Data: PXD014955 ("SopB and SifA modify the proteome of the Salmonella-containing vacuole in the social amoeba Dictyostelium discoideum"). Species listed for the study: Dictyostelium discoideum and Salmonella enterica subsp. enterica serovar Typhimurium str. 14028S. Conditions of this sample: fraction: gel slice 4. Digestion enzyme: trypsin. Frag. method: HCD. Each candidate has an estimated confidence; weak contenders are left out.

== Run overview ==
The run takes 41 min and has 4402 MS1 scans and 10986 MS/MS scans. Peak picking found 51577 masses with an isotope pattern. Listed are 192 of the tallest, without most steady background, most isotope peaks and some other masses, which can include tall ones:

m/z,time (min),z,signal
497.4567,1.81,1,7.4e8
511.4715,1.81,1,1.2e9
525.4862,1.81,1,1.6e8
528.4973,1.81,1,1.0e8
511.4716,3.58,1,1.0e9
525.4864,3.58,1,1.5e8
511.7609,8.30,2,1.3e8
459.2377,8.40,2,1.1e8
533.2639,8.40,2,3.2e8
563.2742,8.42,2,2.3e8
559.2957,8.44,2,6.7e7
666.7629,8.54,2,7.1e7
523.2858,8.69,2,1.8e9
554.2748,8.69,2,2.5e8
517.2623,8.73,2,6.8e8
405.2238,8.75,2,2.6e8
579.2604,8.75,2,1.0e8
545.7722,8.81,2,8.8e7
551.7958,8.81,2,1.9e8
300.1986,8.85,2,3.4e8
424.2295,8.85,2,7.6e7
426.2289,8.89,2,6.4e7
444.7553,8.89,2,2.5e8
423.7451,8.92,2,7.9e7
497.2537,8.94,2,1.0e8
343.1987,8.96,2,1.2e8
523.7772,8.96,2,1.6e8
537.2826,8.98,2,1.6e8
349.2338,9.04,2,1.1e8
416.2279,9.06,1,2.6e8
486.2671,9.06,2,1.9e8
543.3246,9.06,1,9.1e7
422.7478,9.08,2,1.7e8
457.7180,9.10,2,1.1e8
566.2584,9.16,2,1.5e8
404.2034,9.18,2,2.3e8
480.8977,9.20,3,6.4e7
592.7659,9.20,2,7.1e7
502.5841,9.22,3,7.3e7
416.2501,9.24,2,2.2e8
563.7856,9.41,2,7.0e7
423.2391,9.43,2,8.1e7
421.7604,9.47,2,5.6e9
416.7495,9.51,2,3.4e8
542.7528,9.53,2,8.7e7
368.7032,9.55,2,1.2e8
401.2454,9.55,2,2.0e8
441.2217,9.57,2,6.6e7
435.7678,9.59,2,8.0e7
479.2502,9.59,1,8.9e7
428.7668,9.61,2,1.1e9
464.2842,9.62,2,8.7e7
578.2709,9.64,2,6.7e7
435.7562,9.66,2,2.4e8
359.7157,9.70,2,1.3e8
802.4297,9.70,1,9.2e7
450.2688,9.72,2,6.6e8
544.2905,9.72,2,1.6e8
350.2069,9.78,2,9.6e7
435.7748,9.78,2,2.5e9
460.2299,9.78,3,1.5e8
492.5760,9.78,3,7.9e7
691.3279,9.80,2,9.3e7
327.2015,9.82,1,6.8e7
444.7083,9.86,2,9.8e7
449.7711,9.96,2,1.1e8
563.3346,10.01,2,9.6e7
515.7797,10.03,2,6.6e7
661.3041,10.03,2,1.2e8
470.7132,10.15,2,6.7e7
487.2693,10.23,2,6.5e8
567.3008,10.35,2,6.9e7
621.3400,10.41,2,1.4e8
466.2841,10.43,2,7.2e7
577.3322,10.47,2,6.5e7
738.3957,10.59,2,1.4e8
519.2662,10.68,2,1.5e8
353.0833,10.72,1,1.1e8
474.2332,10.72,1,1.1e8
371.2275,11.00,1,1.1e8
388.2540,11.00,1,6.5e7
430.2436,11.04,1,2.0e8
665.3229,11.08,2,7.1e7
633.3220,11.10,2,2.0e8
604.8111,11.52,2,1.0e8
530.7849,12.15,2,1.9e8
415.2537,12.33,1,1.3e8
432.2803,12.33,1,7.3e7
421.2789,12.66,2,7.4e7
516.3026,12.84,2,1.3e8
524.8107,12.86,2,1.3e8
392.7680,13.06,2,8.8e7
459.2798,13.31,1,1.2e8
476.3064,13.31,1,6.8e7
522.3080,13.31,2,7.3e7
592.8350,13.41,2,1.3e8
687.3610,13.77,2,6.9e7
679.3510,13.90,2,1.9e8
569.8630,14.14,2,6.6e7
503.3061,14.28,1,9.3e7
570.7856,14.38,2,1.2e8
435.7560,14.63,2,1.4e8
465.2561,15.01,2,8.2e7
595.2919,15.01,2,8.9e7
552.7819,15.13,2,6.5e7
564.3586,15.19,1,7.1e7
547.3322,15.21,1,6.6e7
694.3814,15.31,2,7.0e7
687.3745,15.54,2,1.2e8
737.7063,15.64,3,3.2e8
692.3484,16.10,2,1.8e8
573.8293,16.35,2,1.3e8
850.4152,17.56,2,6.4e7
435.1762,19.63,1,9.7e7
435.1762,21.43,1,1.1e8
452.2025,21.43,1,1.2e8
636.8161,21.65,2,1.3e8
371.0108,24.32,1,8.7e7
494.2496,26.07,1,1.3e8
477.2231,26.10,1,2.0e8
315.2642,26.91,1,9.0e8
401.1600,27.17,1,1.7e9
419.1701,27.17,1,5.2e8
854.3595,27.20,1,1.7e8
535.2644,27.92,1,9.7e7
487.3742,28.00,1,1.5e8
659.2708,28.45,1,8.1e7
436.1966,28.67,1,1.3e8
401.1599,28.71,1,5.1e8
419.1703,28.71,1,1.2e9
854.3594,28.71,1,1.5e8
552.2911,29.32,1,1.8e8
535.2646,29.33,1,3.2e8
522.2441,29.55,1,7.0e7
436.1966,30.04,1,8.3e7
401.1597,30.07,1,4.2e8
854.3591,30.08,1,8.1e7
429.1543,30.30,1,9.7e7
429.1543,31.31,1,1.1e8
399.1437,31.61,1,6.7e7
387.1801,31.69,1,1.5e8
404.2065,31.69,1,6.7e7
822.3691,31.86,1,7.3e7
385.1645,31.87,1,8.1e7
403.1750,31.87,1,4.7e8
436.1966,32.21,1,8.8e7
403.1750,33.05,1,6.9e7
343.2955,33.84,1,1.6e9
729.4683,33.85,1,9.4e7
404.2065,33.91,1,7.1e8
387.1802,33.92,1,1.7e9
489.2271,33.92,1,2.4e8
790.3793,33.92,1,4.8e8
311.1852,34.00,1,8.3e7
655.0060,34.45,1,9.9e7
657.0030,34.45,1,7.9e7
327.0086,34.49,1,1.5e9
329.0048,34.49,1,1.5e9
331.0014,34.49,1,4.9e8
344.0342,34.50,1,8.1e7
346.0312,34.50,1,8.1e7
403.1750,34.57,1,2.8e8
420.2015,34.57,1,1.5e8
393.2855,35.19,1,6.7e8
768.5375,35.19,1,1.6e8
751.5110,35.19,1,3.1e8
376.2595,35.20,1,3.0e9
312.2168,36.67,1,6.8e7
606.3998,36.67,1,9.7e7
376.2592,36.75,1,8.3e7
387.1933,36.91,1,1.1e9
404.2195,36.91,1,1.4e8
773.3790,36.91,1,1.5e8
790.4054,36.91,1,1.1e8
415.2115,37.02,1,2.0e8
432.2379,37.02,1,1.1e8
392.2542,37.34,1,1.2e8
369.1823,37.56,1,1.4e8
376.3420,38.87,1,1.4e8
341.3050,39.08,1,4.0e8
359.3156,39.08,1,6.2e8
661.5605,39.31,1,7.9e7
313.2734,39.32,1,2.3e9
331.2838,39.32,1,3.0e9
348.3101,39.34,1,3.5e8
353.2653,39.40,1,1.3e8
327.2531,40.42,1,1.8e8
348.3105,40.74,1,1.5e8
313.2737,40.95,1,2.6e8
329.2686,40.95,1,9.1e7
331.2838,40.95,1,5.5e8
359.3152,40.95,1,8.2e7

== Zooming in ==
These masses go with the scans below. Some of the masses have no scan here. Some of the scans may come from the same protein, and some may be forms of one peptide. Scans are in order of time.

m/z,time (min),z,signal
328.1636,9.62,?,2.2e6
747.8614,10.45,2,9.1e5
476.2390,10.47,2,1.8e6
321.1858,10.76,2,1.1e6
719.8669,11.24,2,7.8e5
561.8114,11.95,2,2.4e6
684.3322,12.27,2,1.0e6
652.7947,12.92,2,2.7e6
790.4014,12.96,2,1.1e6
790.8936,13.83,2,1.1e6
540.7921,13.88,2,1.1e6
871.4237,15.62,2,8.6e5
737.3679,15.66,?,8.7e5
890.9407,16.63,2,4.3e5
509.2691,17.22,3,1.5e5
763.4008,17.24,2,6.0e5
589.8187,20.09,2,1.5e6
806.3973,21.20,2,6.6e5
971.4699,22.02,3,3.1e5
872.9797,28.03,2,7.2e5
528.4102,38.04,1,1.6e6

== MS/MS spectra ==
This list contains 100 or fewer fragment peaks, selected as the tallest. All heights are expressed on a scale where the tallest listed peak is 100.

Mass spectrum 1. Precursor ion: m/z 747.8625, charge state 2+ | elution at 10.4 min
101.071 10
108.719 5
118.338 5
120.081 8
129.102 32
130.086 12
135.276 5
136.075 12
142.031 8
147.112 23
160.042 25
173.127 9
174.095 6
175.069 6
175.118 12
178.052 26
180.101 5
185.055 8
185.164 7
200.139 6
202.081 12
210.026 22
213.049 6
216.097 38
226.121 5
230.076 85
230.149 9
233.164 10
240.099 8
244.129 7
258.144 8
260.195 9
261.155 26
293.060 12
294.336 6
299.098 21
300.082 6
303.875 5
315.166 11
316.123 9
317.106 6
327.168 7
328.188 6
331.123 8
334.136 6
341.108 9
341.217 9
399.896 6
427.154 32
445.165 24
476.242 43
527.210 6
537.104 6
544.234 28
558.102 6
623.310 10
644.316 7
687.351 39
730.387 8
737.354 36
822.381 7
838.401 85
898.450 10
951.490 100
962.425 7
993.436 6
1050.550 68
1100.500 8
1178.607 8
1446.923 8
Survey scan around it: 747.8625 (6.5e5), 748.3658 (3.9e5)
Suggested sequence: NDSQVLTNFSQNK
Est. probability: 99%
Fragment ions: 101.071 Q immonium | 120.081 F immonium | 129.102 y1-H2O | 130.086 y1-NH3 | 147.112 y1 | 202.081 a2 | 213.049 b2-NH3 | 216.097 SQ internal | 230.076 b2 | 244.129 y2-NH3 | 261.155 y2 | 299.098 b3-H2O | 300.082 b3-NH3 | 315.166 SQV internal | 317.106 b3 | 331.123 DSQ internal | 341.217 QVL internal | 427.154 b4-H2O | 445.165 b4 | 476.242 y4 | 527.210 b5-NH3 | 544.234 b5 | 623.310 y5 | 737.354 y6 | 838.401 y7 | 951.490 y8 | 1050.550 y9 | 1178.607 y10

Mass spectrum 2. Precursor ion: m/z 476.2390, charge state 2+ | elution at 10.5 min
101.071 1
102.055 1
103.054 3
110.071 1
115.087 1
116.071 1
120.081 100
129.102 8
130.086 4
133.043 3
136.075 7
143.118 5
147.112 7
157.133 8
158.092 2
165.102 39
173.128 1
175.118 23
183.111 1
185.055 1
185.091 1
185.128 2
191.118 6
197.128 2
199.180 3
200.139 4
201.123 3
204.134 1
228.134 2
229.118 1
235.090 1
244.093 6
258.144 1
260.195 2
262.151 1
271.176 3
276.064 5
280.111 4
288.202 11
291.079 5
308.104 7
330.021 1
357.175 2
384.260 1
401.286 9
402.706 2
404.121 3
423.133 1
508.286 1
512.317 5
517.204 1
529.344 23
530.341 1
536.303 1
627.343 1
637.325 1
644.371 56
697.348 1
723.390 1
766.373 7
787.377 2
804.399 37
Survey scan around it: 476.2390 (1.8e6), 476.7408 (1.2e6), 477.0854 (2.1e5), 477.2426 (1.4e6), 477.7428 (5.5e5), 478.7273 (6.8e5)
Suggested sequence: FC(+57.02)DQILR
Est. probability: 99%
Fragment ions: 101.071 Q immonium | 120.081 F immonium | 133.043 C(cam) immonium | 158.092 y1-NH3 | 175.118 y1 | 244.093 DQ internal | 271.176 y2-NH3 | 276.064 C(+57.02)D internal | 280.111 a2 | 288.202 y2 | 308.104 b2 | 357.175 DQI internal | 384.260 y3-NH3 | 401.286 y3 | 402.706 y6++ | 404.121 C(+57.02)DQ internal | 423.133 b3 | 512.317 y4-NH3 | 517.204 C(+57.02)DQI internal | 529.344 y4 | 627.343 y5-NH3 | 644.371 y5 | 787.377 y6-NH3 | 804.399 y6

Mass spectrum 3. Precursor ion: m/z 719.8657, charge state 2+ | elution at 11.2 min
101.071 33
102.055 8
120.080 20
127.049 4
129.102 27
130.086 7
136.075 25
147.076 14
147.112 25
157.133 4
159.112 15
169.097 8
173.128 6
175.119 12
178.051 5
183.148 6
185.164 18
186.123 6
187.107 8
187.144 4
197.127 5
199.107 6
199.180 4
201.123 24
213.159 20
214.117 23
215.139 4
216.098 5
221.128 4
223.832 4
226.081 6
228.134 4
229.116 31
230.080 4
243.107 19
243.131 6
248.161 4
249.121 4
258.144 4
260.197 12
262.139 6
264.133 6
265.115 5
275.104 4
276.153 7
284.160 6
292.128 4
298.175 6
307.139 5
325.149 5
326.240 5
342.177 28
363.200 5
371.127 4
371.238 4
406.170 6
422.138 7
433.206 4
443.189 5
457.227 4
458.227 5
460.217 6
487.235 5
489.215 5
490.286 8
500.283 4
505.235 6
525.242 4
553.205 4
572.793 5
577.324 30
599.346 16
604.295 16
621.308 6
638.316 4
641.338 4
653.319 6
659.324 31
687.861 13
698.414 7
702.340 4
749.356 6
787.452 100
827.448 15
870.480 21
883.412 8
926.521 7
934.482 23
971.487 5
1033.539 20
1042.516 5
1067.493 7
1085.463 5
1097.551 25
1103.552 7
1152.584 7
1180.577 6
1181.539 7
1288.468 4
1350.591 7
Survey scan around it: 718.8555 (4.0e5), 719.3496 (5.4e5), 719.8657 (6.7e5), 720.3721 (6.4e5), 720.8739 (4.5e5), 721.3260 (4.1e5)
Suggested sequence: VNQYM(+15.99)PISTLEK
Est. probability: 99%
Fragment ions: 101.071 Q immonium | 102.055 E immonium | 129.102 y1-H2O | 130.086 y1-NH3 | 136.075 Y immonium | 147.112 y1 | 186.123 a2 | 214.117 b2 | 258.144 y2-H2O | 276.153 y2 | 298.175 PIS internal | 325.149 b3-NH3 | 342.177 b3 | 406.170 NQY internal | 487.235 b4-H2O | 490.286 y4 | 505.235 b4 | 553.205 NQYM(+15.99) internal | 577.324 y5 | 604.295 y10-H2O++ | 687.861 precursor-CH4SO++ | 787.452 y7 | 934.482 y8 | 1097.551 y9

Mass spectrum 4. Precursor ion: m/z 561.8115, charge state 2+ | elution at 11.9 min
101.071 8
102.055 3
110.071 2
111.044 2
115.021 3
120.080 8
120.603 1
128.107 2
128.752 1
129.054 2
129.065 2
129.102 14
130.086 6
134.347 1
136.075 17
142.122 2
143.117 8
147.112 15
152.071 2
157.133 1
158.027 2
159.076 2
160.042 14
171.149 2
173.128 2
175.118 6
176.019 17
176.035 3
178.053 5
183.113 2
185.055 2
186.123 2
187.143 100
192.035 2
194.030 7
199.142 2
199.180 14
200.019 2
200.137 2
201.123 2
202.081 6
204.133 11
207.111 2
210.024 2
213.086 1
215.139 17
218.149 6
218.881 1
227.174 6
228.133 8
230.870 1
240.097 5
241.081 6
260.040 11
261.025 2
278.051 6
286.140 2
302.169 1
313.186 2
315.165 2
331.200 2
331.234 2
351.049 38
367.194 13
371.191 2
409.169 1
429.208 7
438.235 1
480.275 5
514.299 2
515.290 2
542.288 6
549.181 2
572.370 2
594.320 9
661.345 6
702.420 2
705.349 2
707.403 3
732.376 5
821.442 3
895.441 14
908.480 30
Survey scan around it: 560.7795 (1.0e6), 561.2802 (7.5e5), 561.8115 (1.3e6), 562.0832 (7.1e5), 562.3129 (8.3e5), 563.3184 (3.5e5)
Suggested sequence: TLSNLNIYGK
Est. probability: 99%
Fragment ions: 129.102 y1-H2O | 130.086 y1-NH3 | 136.075 Y immonium | 147.112 y1 | 173.128 LS-CO internal | 183.113 LS-H2O internal | 186.123 y2-H2O | 187.143 a2 | 200.137 NL-CO internal | 201.123 LS internal | 202.081 SN internal | 204.133 y2 | 215.139 b2 | 228.133 NL internal | 302.169 b3 | 315.165 LSN internal | 367.194 y3 | 429.208 SNLN internal | 480.275 y4 | 594.320 y5 | 707.403 y6 | 821.442 y7 | 908.480 y8

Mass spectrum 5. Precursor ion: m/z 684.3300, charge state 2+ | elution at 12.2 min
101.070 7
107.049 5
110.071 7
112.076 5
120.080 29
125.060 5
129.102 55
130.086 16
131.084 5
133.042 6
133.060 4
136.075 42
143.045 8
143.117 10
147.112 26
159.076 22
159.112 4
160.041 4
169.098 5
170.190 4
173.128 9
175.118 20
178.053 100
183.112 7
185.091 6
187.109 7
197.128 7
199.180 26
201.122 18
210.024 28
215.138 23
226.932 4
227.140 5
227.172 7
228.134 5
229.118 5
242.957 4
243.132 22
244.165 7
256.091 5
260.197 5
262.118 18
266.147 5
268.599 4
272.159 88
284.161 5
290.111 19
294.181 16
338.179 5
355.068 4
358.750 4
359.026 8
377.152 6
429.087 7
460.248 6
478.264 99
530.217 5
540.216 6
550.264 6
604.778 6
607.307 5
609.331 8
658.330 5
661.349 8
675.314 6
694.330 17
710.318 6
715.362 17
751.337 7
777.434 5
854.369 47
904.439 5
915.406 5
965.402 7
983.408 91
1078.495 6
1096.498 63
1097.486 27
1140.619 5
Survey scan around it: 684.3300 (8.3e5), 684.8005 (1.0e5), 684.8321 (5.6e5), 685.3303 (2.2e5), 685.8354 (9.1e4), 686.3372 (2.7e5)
Suggested sequence: TGIIEC(+57.02)SEPSFK
Est. probability: 99%
Fragment ions: 120.080 F immonium | 129.102 y1-H2O | 130.086 y1-NH3 | 133.042 C(cam) immonium | 147.112 y1 | 159.076 b2 | 185.091 PS internal | 215.138 IE-CO internal | 243.132 IE internal | 244.165 a3 | 272.159 b3 | 294.181 y2 | 460.248 y4-H2O | 478.264 y4 | 607.307 y5 | 675.314 precursor-H2O++ | 694.330 y6 | 854.369 y7 | 965.402 y8-H2O | 983.408 y8 | 1078.495 y9-H2O | 1096.498 y9

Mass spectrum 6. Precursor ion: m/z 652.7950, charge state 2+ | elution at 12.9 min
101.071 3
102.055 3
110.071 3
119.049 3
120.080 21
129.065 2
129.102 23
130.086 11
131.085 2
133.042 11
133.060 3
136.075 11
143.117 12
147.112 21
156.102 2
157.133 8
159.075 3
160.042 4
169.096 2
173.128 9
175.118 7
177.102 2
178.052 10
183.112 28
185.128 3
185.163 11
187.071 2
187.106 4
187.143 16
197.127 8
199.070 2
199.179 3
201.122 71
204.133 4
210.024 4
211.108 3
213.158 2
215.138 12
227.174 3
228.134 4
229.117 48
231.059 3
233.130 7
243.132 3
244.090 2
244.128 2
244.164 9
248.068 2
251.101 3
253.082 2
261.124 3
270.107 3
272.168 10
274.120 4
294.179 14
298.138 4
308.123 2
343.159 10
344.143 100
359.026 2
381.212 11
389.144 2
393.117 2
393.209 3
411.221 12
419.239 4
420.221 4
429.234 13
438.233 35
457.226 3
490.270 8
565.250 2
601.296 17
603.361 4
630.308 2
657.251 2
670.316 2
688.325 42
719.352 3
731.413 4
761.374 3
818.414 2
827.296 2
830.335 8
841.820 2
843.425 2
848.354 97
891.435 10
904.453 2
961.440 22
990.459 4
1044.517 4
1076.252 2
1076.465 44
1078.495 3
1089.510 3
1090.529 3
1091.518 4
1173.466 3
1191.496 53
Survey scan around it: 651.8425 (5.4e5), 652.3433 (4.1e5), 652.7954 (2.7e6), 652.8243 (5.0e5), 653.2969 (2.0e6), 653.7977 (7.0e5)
Suggested sequence: IDDIC(+57.02)SYGSFK
Est. probability: 99%
Fragment ions: 120.080 F immonium | 129.102 y1-H2O | 130.086 y1-NH3 | 133.042 C(cam) immonium | 136.075 Y immonium | 147.112 y1 | 201.122 a2 | 211.108 b2-H2O | 229.117 b2 | 231.059 DD internal | 248.068 C(+57.02)S internal | 251.101 SY internal | 274.120 IC(+57.02) internal | 294.179 y2 | 308.123 SYG internal | 344.143 b3 | 381.212 y3 | 389.144 DIC(+57.02) internal | 420.221 y4-H2O | 429.234 a4 | 438.233 y4 | 457.226 b4 | 601.296 y5 | 670.316 y6-H2O | 688.325 y6 | 848.354 y7 | 961.440 y8 | 1076.465 y9 | 1191.496 y10
Likely interfering peptide: INDAC(+57.02)QLAFPR, 2+, precursor 652.82. Ions: 175.118 y1 | 228.134 b2 | 272.168 y2 | 343.159 b3 | 419.239 y3 | 603.361 y5 | 731.413 y6

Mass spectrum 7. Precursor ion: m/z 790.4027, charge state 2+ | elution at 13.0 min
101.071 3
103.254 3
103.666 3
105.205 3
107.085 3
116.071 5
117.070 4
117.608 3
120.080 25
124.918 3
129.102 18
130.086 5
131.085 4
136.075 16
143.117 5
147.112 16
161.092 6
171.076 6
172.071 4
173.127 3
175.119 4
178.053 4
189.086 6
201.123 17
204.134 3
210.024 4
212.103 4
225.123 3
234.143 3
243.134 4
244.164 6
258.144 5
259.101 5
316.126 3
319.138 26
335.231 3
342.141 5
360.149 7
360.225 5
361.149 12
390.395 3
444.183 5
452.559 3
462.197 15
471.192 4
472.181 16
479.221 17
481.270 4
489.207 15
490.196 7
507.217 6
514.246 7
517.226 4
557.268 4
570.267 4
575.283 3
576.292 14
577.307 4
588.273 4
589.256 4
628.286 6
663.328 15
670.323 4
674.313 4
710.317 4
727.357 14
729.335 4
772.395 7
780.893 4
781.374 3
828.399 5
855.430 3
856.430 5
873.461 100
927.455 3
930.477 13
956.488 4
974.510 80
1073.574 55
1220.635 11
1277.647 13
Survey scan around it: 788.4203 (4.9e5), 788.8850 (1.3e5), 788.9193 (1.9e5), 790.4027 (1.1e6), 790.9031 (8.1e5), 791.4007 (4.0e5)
Suggested sequence: TSNGFVTPLSTDNVK
Est. probability: 99%
Fragment ions: 120.080 F immonium | 129.102 y1-H2O | 130.086 y1-NH3 | 147.112 y1 | 161.092 a2 | 171.076 b2-H2O | 172.071 NG internal | 173.127 VT-CO internal | 189.086 b2 | 201.123 VT internal | 259.101 SNG internal | 319.138 NGF internal | 342.141 b4-H2O | 360.149 b4 | 360.225 y3 | 479.221 a5 | 489.207 b5-H2O | 490.196 b5-NH3 | 507.217 b5 | 514.246 PLSTD internal | 576.292 y5 | 588.273 b6-H2O | 589.256 b6-NH3 | 628.286 PLSTDN internal | 663.328 y6 | 856.430 y8-NH3 | 873.461 y8 | 956.488 y9-H2O | 974.510 y9 | 1073.574 y10 | 1220.635 y11

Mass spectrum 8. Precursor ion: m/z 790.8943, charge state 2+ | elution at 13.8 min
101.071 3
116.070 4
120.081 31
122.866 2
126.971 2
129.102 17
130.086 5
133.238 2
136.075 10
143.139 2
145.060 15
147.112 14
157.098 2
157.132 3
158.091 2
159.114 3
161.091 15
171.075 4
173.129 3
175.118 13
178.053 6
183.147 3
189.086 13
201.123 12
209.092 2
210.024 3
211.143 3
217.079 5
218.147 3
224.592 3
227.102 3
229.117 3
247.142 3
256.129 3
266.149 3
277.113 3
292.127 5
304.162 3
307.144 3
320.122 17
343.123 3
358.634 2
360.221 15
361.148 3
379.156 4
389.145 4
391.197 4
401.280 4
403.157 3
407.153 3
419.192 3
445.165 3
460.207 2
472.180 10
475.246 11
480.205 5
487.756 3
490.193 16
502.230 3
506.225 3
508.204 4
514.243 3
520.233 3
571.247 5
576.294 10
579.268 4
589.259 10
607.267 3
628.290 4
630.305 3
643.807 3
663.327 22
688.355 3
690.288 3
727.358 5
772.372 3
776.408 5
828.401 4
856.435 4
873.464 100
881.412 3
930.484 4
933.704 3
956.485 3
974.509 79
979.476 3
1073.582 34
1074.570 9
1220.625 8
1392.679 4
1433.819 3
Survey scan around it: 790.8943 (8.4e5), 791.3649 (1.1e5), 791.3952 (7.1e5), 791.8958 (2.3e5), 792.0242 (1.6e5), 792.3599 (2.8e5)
Against scan 7, this peptide measures about 0.98 Da heavier. The peaks in common include that scan's b2, y1, y3, y5, y6, y8, y9 and y10. Shifted by that mass: scan 7's b5 to 508.204.
Suggested sequence: TSN(+0.98)GFVTPLSTDNVK
Est. probability: 98%
Fragment ions: 120.081 F immonium | 129.102 y1-H2O | 130.086 y1-NH3 | 147.112 y1 | 161.091 a2 | 171.075 b2-H2O | 173.129 VT-CO internal | 183.147 PL-CO internal | 189.086 b2 | 201.123 VT internal | 211.143 PL internal | 217.079 TD internal | 247.142 FV internal | 304.162 GFV internal | 320.122 N(+0.98)GF internal | 343.123 b4-H2O | 360.221 y3 | 407.153 SN(+0.98)GF internal | 419.192 N(+0.98)GFV internal | 475.246 y4 | 480.205 a5 | 487.756 y9++ | 490.193 b5-H2O | 508.204 b5 | 576.294 y5 | 589.259 b6-H2O | 607.267 b6 | 628.290 PLSTDN internal | 663.327 y6 | 776.408 y7 | 856.435 y8-NH3 | 873.464 y8 | 974.509 y9 | 1073.582 y10 | 1392.679 y13

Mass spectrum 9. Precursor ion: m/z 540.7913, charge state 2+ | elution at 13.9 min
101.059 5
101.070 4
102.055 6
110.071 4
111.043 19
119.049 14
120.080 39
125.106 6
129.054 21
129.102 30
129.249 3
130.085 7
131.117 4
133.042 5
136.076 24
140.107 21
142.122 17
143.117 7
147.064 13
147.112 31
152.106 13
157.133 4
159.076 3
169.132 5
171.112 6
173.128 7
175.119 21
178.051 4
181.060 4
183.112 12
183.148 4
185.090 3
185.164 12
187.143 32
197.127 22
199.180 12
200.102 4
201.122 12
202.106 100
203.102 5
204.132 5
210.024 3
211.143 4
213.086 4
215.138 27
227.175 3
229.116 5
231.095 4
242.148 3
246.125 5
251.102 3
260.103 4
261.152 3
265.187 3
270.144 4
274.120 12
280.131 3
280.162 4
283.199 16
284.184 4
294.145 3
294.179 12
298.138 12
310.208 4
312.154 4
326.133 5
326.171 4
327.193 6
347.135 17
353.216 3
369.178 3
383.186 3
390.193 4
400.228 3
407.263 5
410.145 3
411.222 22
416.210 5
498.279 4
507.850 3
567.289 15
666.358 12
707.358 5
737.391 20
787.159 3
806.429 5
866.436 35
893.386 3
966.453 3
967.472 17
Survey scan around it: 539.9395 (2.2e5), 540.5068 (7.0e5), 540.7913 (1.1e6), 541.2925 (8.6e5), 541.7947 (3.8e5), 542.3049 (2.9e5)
Suggested sequence: LTEAVC(+57.02)LFK
Est. probability: 99%
Fragment ions: 102.055 E immonium | 120.080 F immonium | 129.102 y1-H2O | 130.085 y1-NH3 | 133.042 C(cam) immonium | 147.112 y1 | 187.143 a2 | 197.127 b2-H2O | 215.138 b2 | 294.179 y2 | 326.171 b3-H2O | 407.263 y3 | 567.289 y4 | 666.358 y5 | 737.391 y6 | 866.436 y7 | 967.472 y8

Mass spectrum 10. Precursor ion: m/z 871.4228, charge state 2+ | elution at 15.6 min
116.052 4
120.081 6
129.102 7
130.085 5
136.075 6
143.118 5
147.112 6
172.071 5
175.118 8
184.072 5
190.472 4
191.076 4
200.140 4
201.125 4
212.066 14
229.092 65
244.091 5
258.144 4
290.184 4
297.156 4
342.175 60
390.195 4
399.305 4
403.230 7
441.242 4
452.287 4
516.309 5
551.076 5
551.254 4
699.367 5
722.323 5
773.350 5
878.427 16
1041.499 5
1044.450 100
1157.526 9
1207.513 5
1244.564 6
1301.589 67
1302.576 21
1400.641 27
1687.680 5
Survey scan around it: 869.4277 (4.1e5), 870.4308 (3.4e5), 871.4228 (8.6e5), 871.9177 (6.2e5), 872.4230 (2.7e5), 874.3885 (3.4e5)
Suggested sequence: NNLVGSLPSSYC(+57.02)QFR
Est. probability: 99%
Fragment ions: 120.081 F immonium | 136.075 Y immonium | 175.118 y1 | 212.066 b2-NH3 | 229.092 b2 | 258.144 GSL internal | 342.175 b3 | 441.242 b4 | 1044.450 y8 | 1157.526 y9 | 1244.564 y10 | 1301.589 y11 | 1400.641 y12

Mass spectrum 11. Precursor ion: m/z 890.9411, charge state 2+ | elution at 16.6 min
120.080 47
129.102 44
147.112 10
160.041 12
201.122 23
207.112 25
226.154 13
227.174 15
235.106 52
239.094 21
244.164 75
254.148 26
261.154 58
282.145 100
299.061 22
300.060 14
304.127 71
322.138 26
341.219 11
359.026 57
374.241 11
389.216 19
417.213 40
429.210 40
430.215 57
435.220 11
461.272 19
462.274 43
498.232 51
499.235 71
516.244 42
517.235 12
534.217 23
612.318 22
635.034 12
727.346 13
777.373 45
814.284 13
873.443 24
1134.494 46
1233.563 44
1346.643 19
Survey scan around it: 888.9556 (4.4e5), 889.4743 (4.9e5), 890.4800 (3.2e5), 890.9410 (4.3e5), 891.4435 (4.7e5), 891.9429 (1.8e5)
Suggested sequence: SFSILVNENPASYDPK
Est. probability: 99%
Fragment ions: 120.080 F immonium | 129.102 y1-H2O | 147.112 y1 | 207.112 a2 | 226.154 y2-H2O | 235.106 b2 | 244.164 y2 | 304.127 b3-H2O | 322.138 b3 | 417.213 b4-H2O | 435.220 b4 | 461.272 FSIL internal | 534.217 PASYD internal | 777.373 y7 | 1134.494 y10 | 1233.563 y11 | 1346.643 y12

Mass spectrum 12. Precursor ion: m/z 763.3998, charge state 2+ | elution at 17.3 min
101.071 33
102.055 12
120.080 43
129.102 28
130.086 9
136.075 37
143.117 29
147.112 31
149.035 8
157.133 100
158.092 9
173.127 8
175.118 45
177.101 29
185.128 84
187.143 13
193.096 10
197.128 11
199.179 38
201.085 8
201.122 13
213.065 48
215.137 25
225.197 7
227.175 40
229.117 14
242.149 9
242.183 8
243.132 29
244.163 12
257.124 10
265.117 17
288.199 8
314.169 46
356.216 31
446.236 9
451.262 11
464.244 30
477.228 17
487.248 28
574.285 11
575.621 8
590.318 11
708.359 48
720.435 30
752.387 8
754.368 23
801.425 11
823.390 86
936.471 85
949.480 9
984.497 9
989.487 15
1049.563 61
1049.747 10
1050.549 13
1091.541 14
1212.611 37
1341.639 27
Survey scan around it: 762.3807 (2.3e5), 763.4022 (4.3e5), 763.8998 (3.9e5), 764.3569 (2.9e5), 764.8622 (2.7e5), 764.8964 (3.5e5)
Suggested sequence: AIEYLIDQEYIR
Est. probability: 99%
Fragment ions: 101.071 Q immonium | 102.055 E immonium | 136.075 Y immonium | 157.133 a2 | 158.092 y1-NH3 | 175.118 y1 | 185.128 b2 | 199.179 LI-CO internal | 201.122 ID-CO internal | 215.137 IE-CO internal | 227.175 LI internal | 229.117 ID internal | 243.132 IE internal | 288.199 y2 | 314.169 b3 | 451.262 y3 | 477.228 b4 | 590.318 b5 | 708.359 y5 | 823.390 y6 | 936.471 y7 | 1049.563 y8 | 1212.611 y9 | 1341.639 y10

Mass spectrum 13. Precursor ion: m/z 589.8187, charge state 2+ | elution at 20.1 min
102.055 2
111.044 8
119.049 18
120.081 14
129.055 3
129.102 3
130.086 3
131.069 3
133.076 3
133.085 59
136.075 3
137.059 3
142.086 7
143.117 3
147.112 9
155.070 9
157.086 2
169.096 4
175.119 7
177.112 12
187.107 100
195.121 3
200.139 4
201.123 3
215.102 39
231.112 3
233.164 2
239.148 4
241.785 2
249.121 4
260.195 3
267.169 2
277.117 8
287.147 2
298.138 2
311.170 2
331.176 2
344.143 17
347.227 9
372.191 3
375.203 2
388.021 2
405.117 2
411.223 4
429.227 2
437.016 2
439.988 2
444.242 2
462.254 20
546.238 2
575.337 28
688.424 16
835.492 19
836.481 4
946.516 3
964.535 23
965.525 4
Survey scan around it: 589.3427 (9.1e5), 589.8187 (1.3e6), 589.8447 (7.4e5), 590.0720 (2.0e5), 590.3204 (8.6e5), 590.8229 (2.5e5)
Suggested sequence: DVEFILDSIK
Est. probability: 99%
Fragment ions: 102.055 E immonium | 120.081 F immonium | 129.102 y1-H2O | 130.086 y1-NH3 | 147.112 y1 | 187.107 a2 | 201.123 SI internal | 215.102 b2 | 249.121 EF-CO internal | 260.195 y2 | 277.117 EF internal | 344.143 b3 | 347.227 y3 | 444.242 y4-H2O | 462.254 y4 | 575.337 y5 | 688.424 y6 | 835.492 y7 | 946.516 y8-H2O | 964.535 y8

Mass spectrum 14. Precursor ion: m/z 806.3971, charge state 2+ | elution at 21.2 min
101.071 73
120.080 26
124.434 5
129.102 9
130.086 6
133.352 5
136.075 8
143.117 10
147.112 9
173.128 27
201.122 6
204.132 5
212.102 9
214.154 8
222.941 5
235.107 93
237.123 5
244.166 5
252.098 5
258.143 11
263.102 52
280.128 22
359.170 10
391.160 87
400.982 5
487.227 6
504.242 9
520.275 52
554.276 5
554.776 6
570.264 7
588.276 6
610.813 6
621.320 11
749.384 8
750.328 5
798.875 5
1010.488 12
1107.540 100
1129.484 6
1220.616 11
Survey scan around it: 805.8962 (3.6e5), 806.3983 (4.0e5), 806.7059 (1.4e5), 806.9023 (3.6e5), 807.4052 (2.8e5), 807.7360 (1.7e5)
Suggested sequence: DFQLPNFQTPFEK as its M+1 isotope
Est. probability: 99%
Fragment ions: 101.071 Q immonium | 120.080 F immonium | 129.102 y1-H2O | 130.086 y1-NH3 | 147.112 y1 | 212.102 PN internal | 235.107 a2 | 258.143 y2-H2O | 263.102 b2 | 359.170 PNF internal | 391.160 b3 | 487.227 PNFQ internal | 504.242 b4 | 520.275 y4 | 554.276 y9++ | 554.776 y9++ 13C | 588.276 PNFQT internal | 610.813 y10++ | 621.320 y5 | 749.384 y6 | 1010.488 y8 | 1107.540 y9 | 1220.616 y10

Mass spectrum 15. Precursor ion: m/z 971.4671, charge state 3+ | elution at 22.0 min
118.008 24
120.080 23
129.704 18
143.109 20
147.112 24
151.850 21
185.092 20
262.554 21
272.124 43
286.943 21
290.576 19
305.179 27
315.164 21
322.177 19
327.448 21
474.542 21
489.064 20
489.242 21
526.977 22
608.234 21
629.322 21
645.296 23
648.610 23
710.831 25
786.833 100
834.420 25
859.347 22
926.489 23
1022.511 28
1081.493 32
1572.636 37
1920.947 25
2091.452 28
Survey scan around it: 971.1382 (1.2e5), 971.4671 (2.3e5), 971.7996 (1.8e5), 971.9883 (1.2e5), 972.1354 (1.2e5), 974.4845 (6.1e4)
Suggested sequence: DGVLGVGGNLLSGSIPSC(+57.02)FSC(+57.02)SGANSIGTK as its M+1 isotope
Est. probability: 50%
Other candidates: DGVLGVGGN(+0.98)LLSGSIPSC(+57.02)FSC(+57.02)SGANSIGTK (confidence 5%)
Fragment ions (top candidate): 120.080 F immonium | 147.112 y1 | 272.124 b3 | 305.179 y3 | 315.164 NSI internal | 786.833 y15++ | 834.420 y9 | 1081.493 y11

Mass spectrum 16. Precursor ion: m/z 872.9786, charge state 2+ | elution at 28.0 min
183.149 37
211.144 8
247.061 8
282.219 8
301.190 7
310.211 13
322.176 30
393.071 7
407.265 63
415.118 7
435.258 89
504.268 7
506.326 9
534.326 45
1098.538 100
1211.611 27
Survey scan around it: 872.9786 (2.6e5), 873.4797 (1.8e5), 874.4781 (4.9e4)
Suggested sequence: (-17.03)-QLPIVIPAYSIFDASK
Est. probability: 90%
Fragment ions: 183.149 LP-CO internal | 211.144 LP internal | 310.211 PIV internal | 322.176 b3 | 407.265 a4 | 435.258 b4 | 534.326 b5 | 1098.538 y10 | 1211.611 y11

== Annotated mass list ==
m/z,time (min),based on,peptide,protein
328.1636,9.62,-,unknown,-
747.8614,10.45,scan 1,NDSQVLTNFSQNK,dicB
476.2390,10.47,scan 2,FC(+57.02)DQILR,culE
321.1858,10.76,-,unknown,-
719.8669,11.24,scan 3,VNQYM(+15.99)PISTLEK,culE
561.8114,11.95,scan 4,TLSNLNIYGK,IPT/TIG domain-containing protein (Q54QY8)
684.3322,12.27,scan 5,TGIIEC(+57.02)SEPSFK,culE
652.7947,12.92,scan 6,IDDIC(+57.02)SYGSFK,IPT/TIG domain-containing protein (Q54QY8)
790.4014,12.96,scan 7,TSNGFVTPLSTDNVK,dicB
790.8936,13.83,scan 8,TSN(+0.98)GFVTPLSTDNVK,dicB
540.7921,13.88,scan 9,LTEAVC(+57.02)LFK,culE
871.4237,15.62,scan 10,NNLVGSLPSSYC(+57.02)QFR,IPT/TIG domain-containing protein (Q54QY8)
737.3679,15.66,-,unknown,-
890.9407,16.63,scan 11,SFSILVNENPASYDPK,culE
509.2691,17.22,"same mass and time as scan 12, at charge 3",AIEYLIDQEYIR,culE
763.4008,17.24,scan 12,AIEYLIDQEYIR,culE
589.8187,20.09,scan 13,DVEFILDSIK,DDB_G0283951
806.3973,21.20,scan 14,DFQLPNFQTPFEK as its M+1 isotope,IPT/TIG domain-containing protein (Q54QY8)
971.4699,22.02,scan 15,DGVLGVGGNLLSGSIPSC(+57.02)FSC(+57.02)SGANSIGTK as its M+1 isotope (uncertain),"IPT/TIG domain-containing protein (Q54QY8), if the peptide is right"
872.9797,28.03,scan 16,(-17.03)-QLPIVIPAYSIFDASK,DDB_G0283951
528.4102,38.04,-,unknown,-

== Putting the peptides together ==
- Scans 1, 7 and 8: 2 peptides of Discoidin-inducing complex subunit B (dicB, Q55GS3). These scans cover residues 485-499 and 585-597 of its 607 residues.
- Scans 2, 3, 5, 9, 11 and 12: 6 peptides of Cullin-5 (culE, Q54XF7). These scans cover residues 240-251, 362-377, 390-396, 412-420, 617-628 and 723-734 of its 750 residues.
- Scans 4, 6, 10 and 14: 4 peptides of IPT/TIG domain-containing protein (DDB_G0283481, Q54QY8). These scans cover residues 42-52, 228-240, 274-283 and 384-398 of its 582 residues. Scan 15 may belong here too.
- Scans 13 and 16: 2 peptides of Probable glycerol-3-phosphate dehydrogenase, mitochondrial (DDB_G0283951, Q54QC1). These scans cover residues 186-201 and 401-410 of its 638 residues.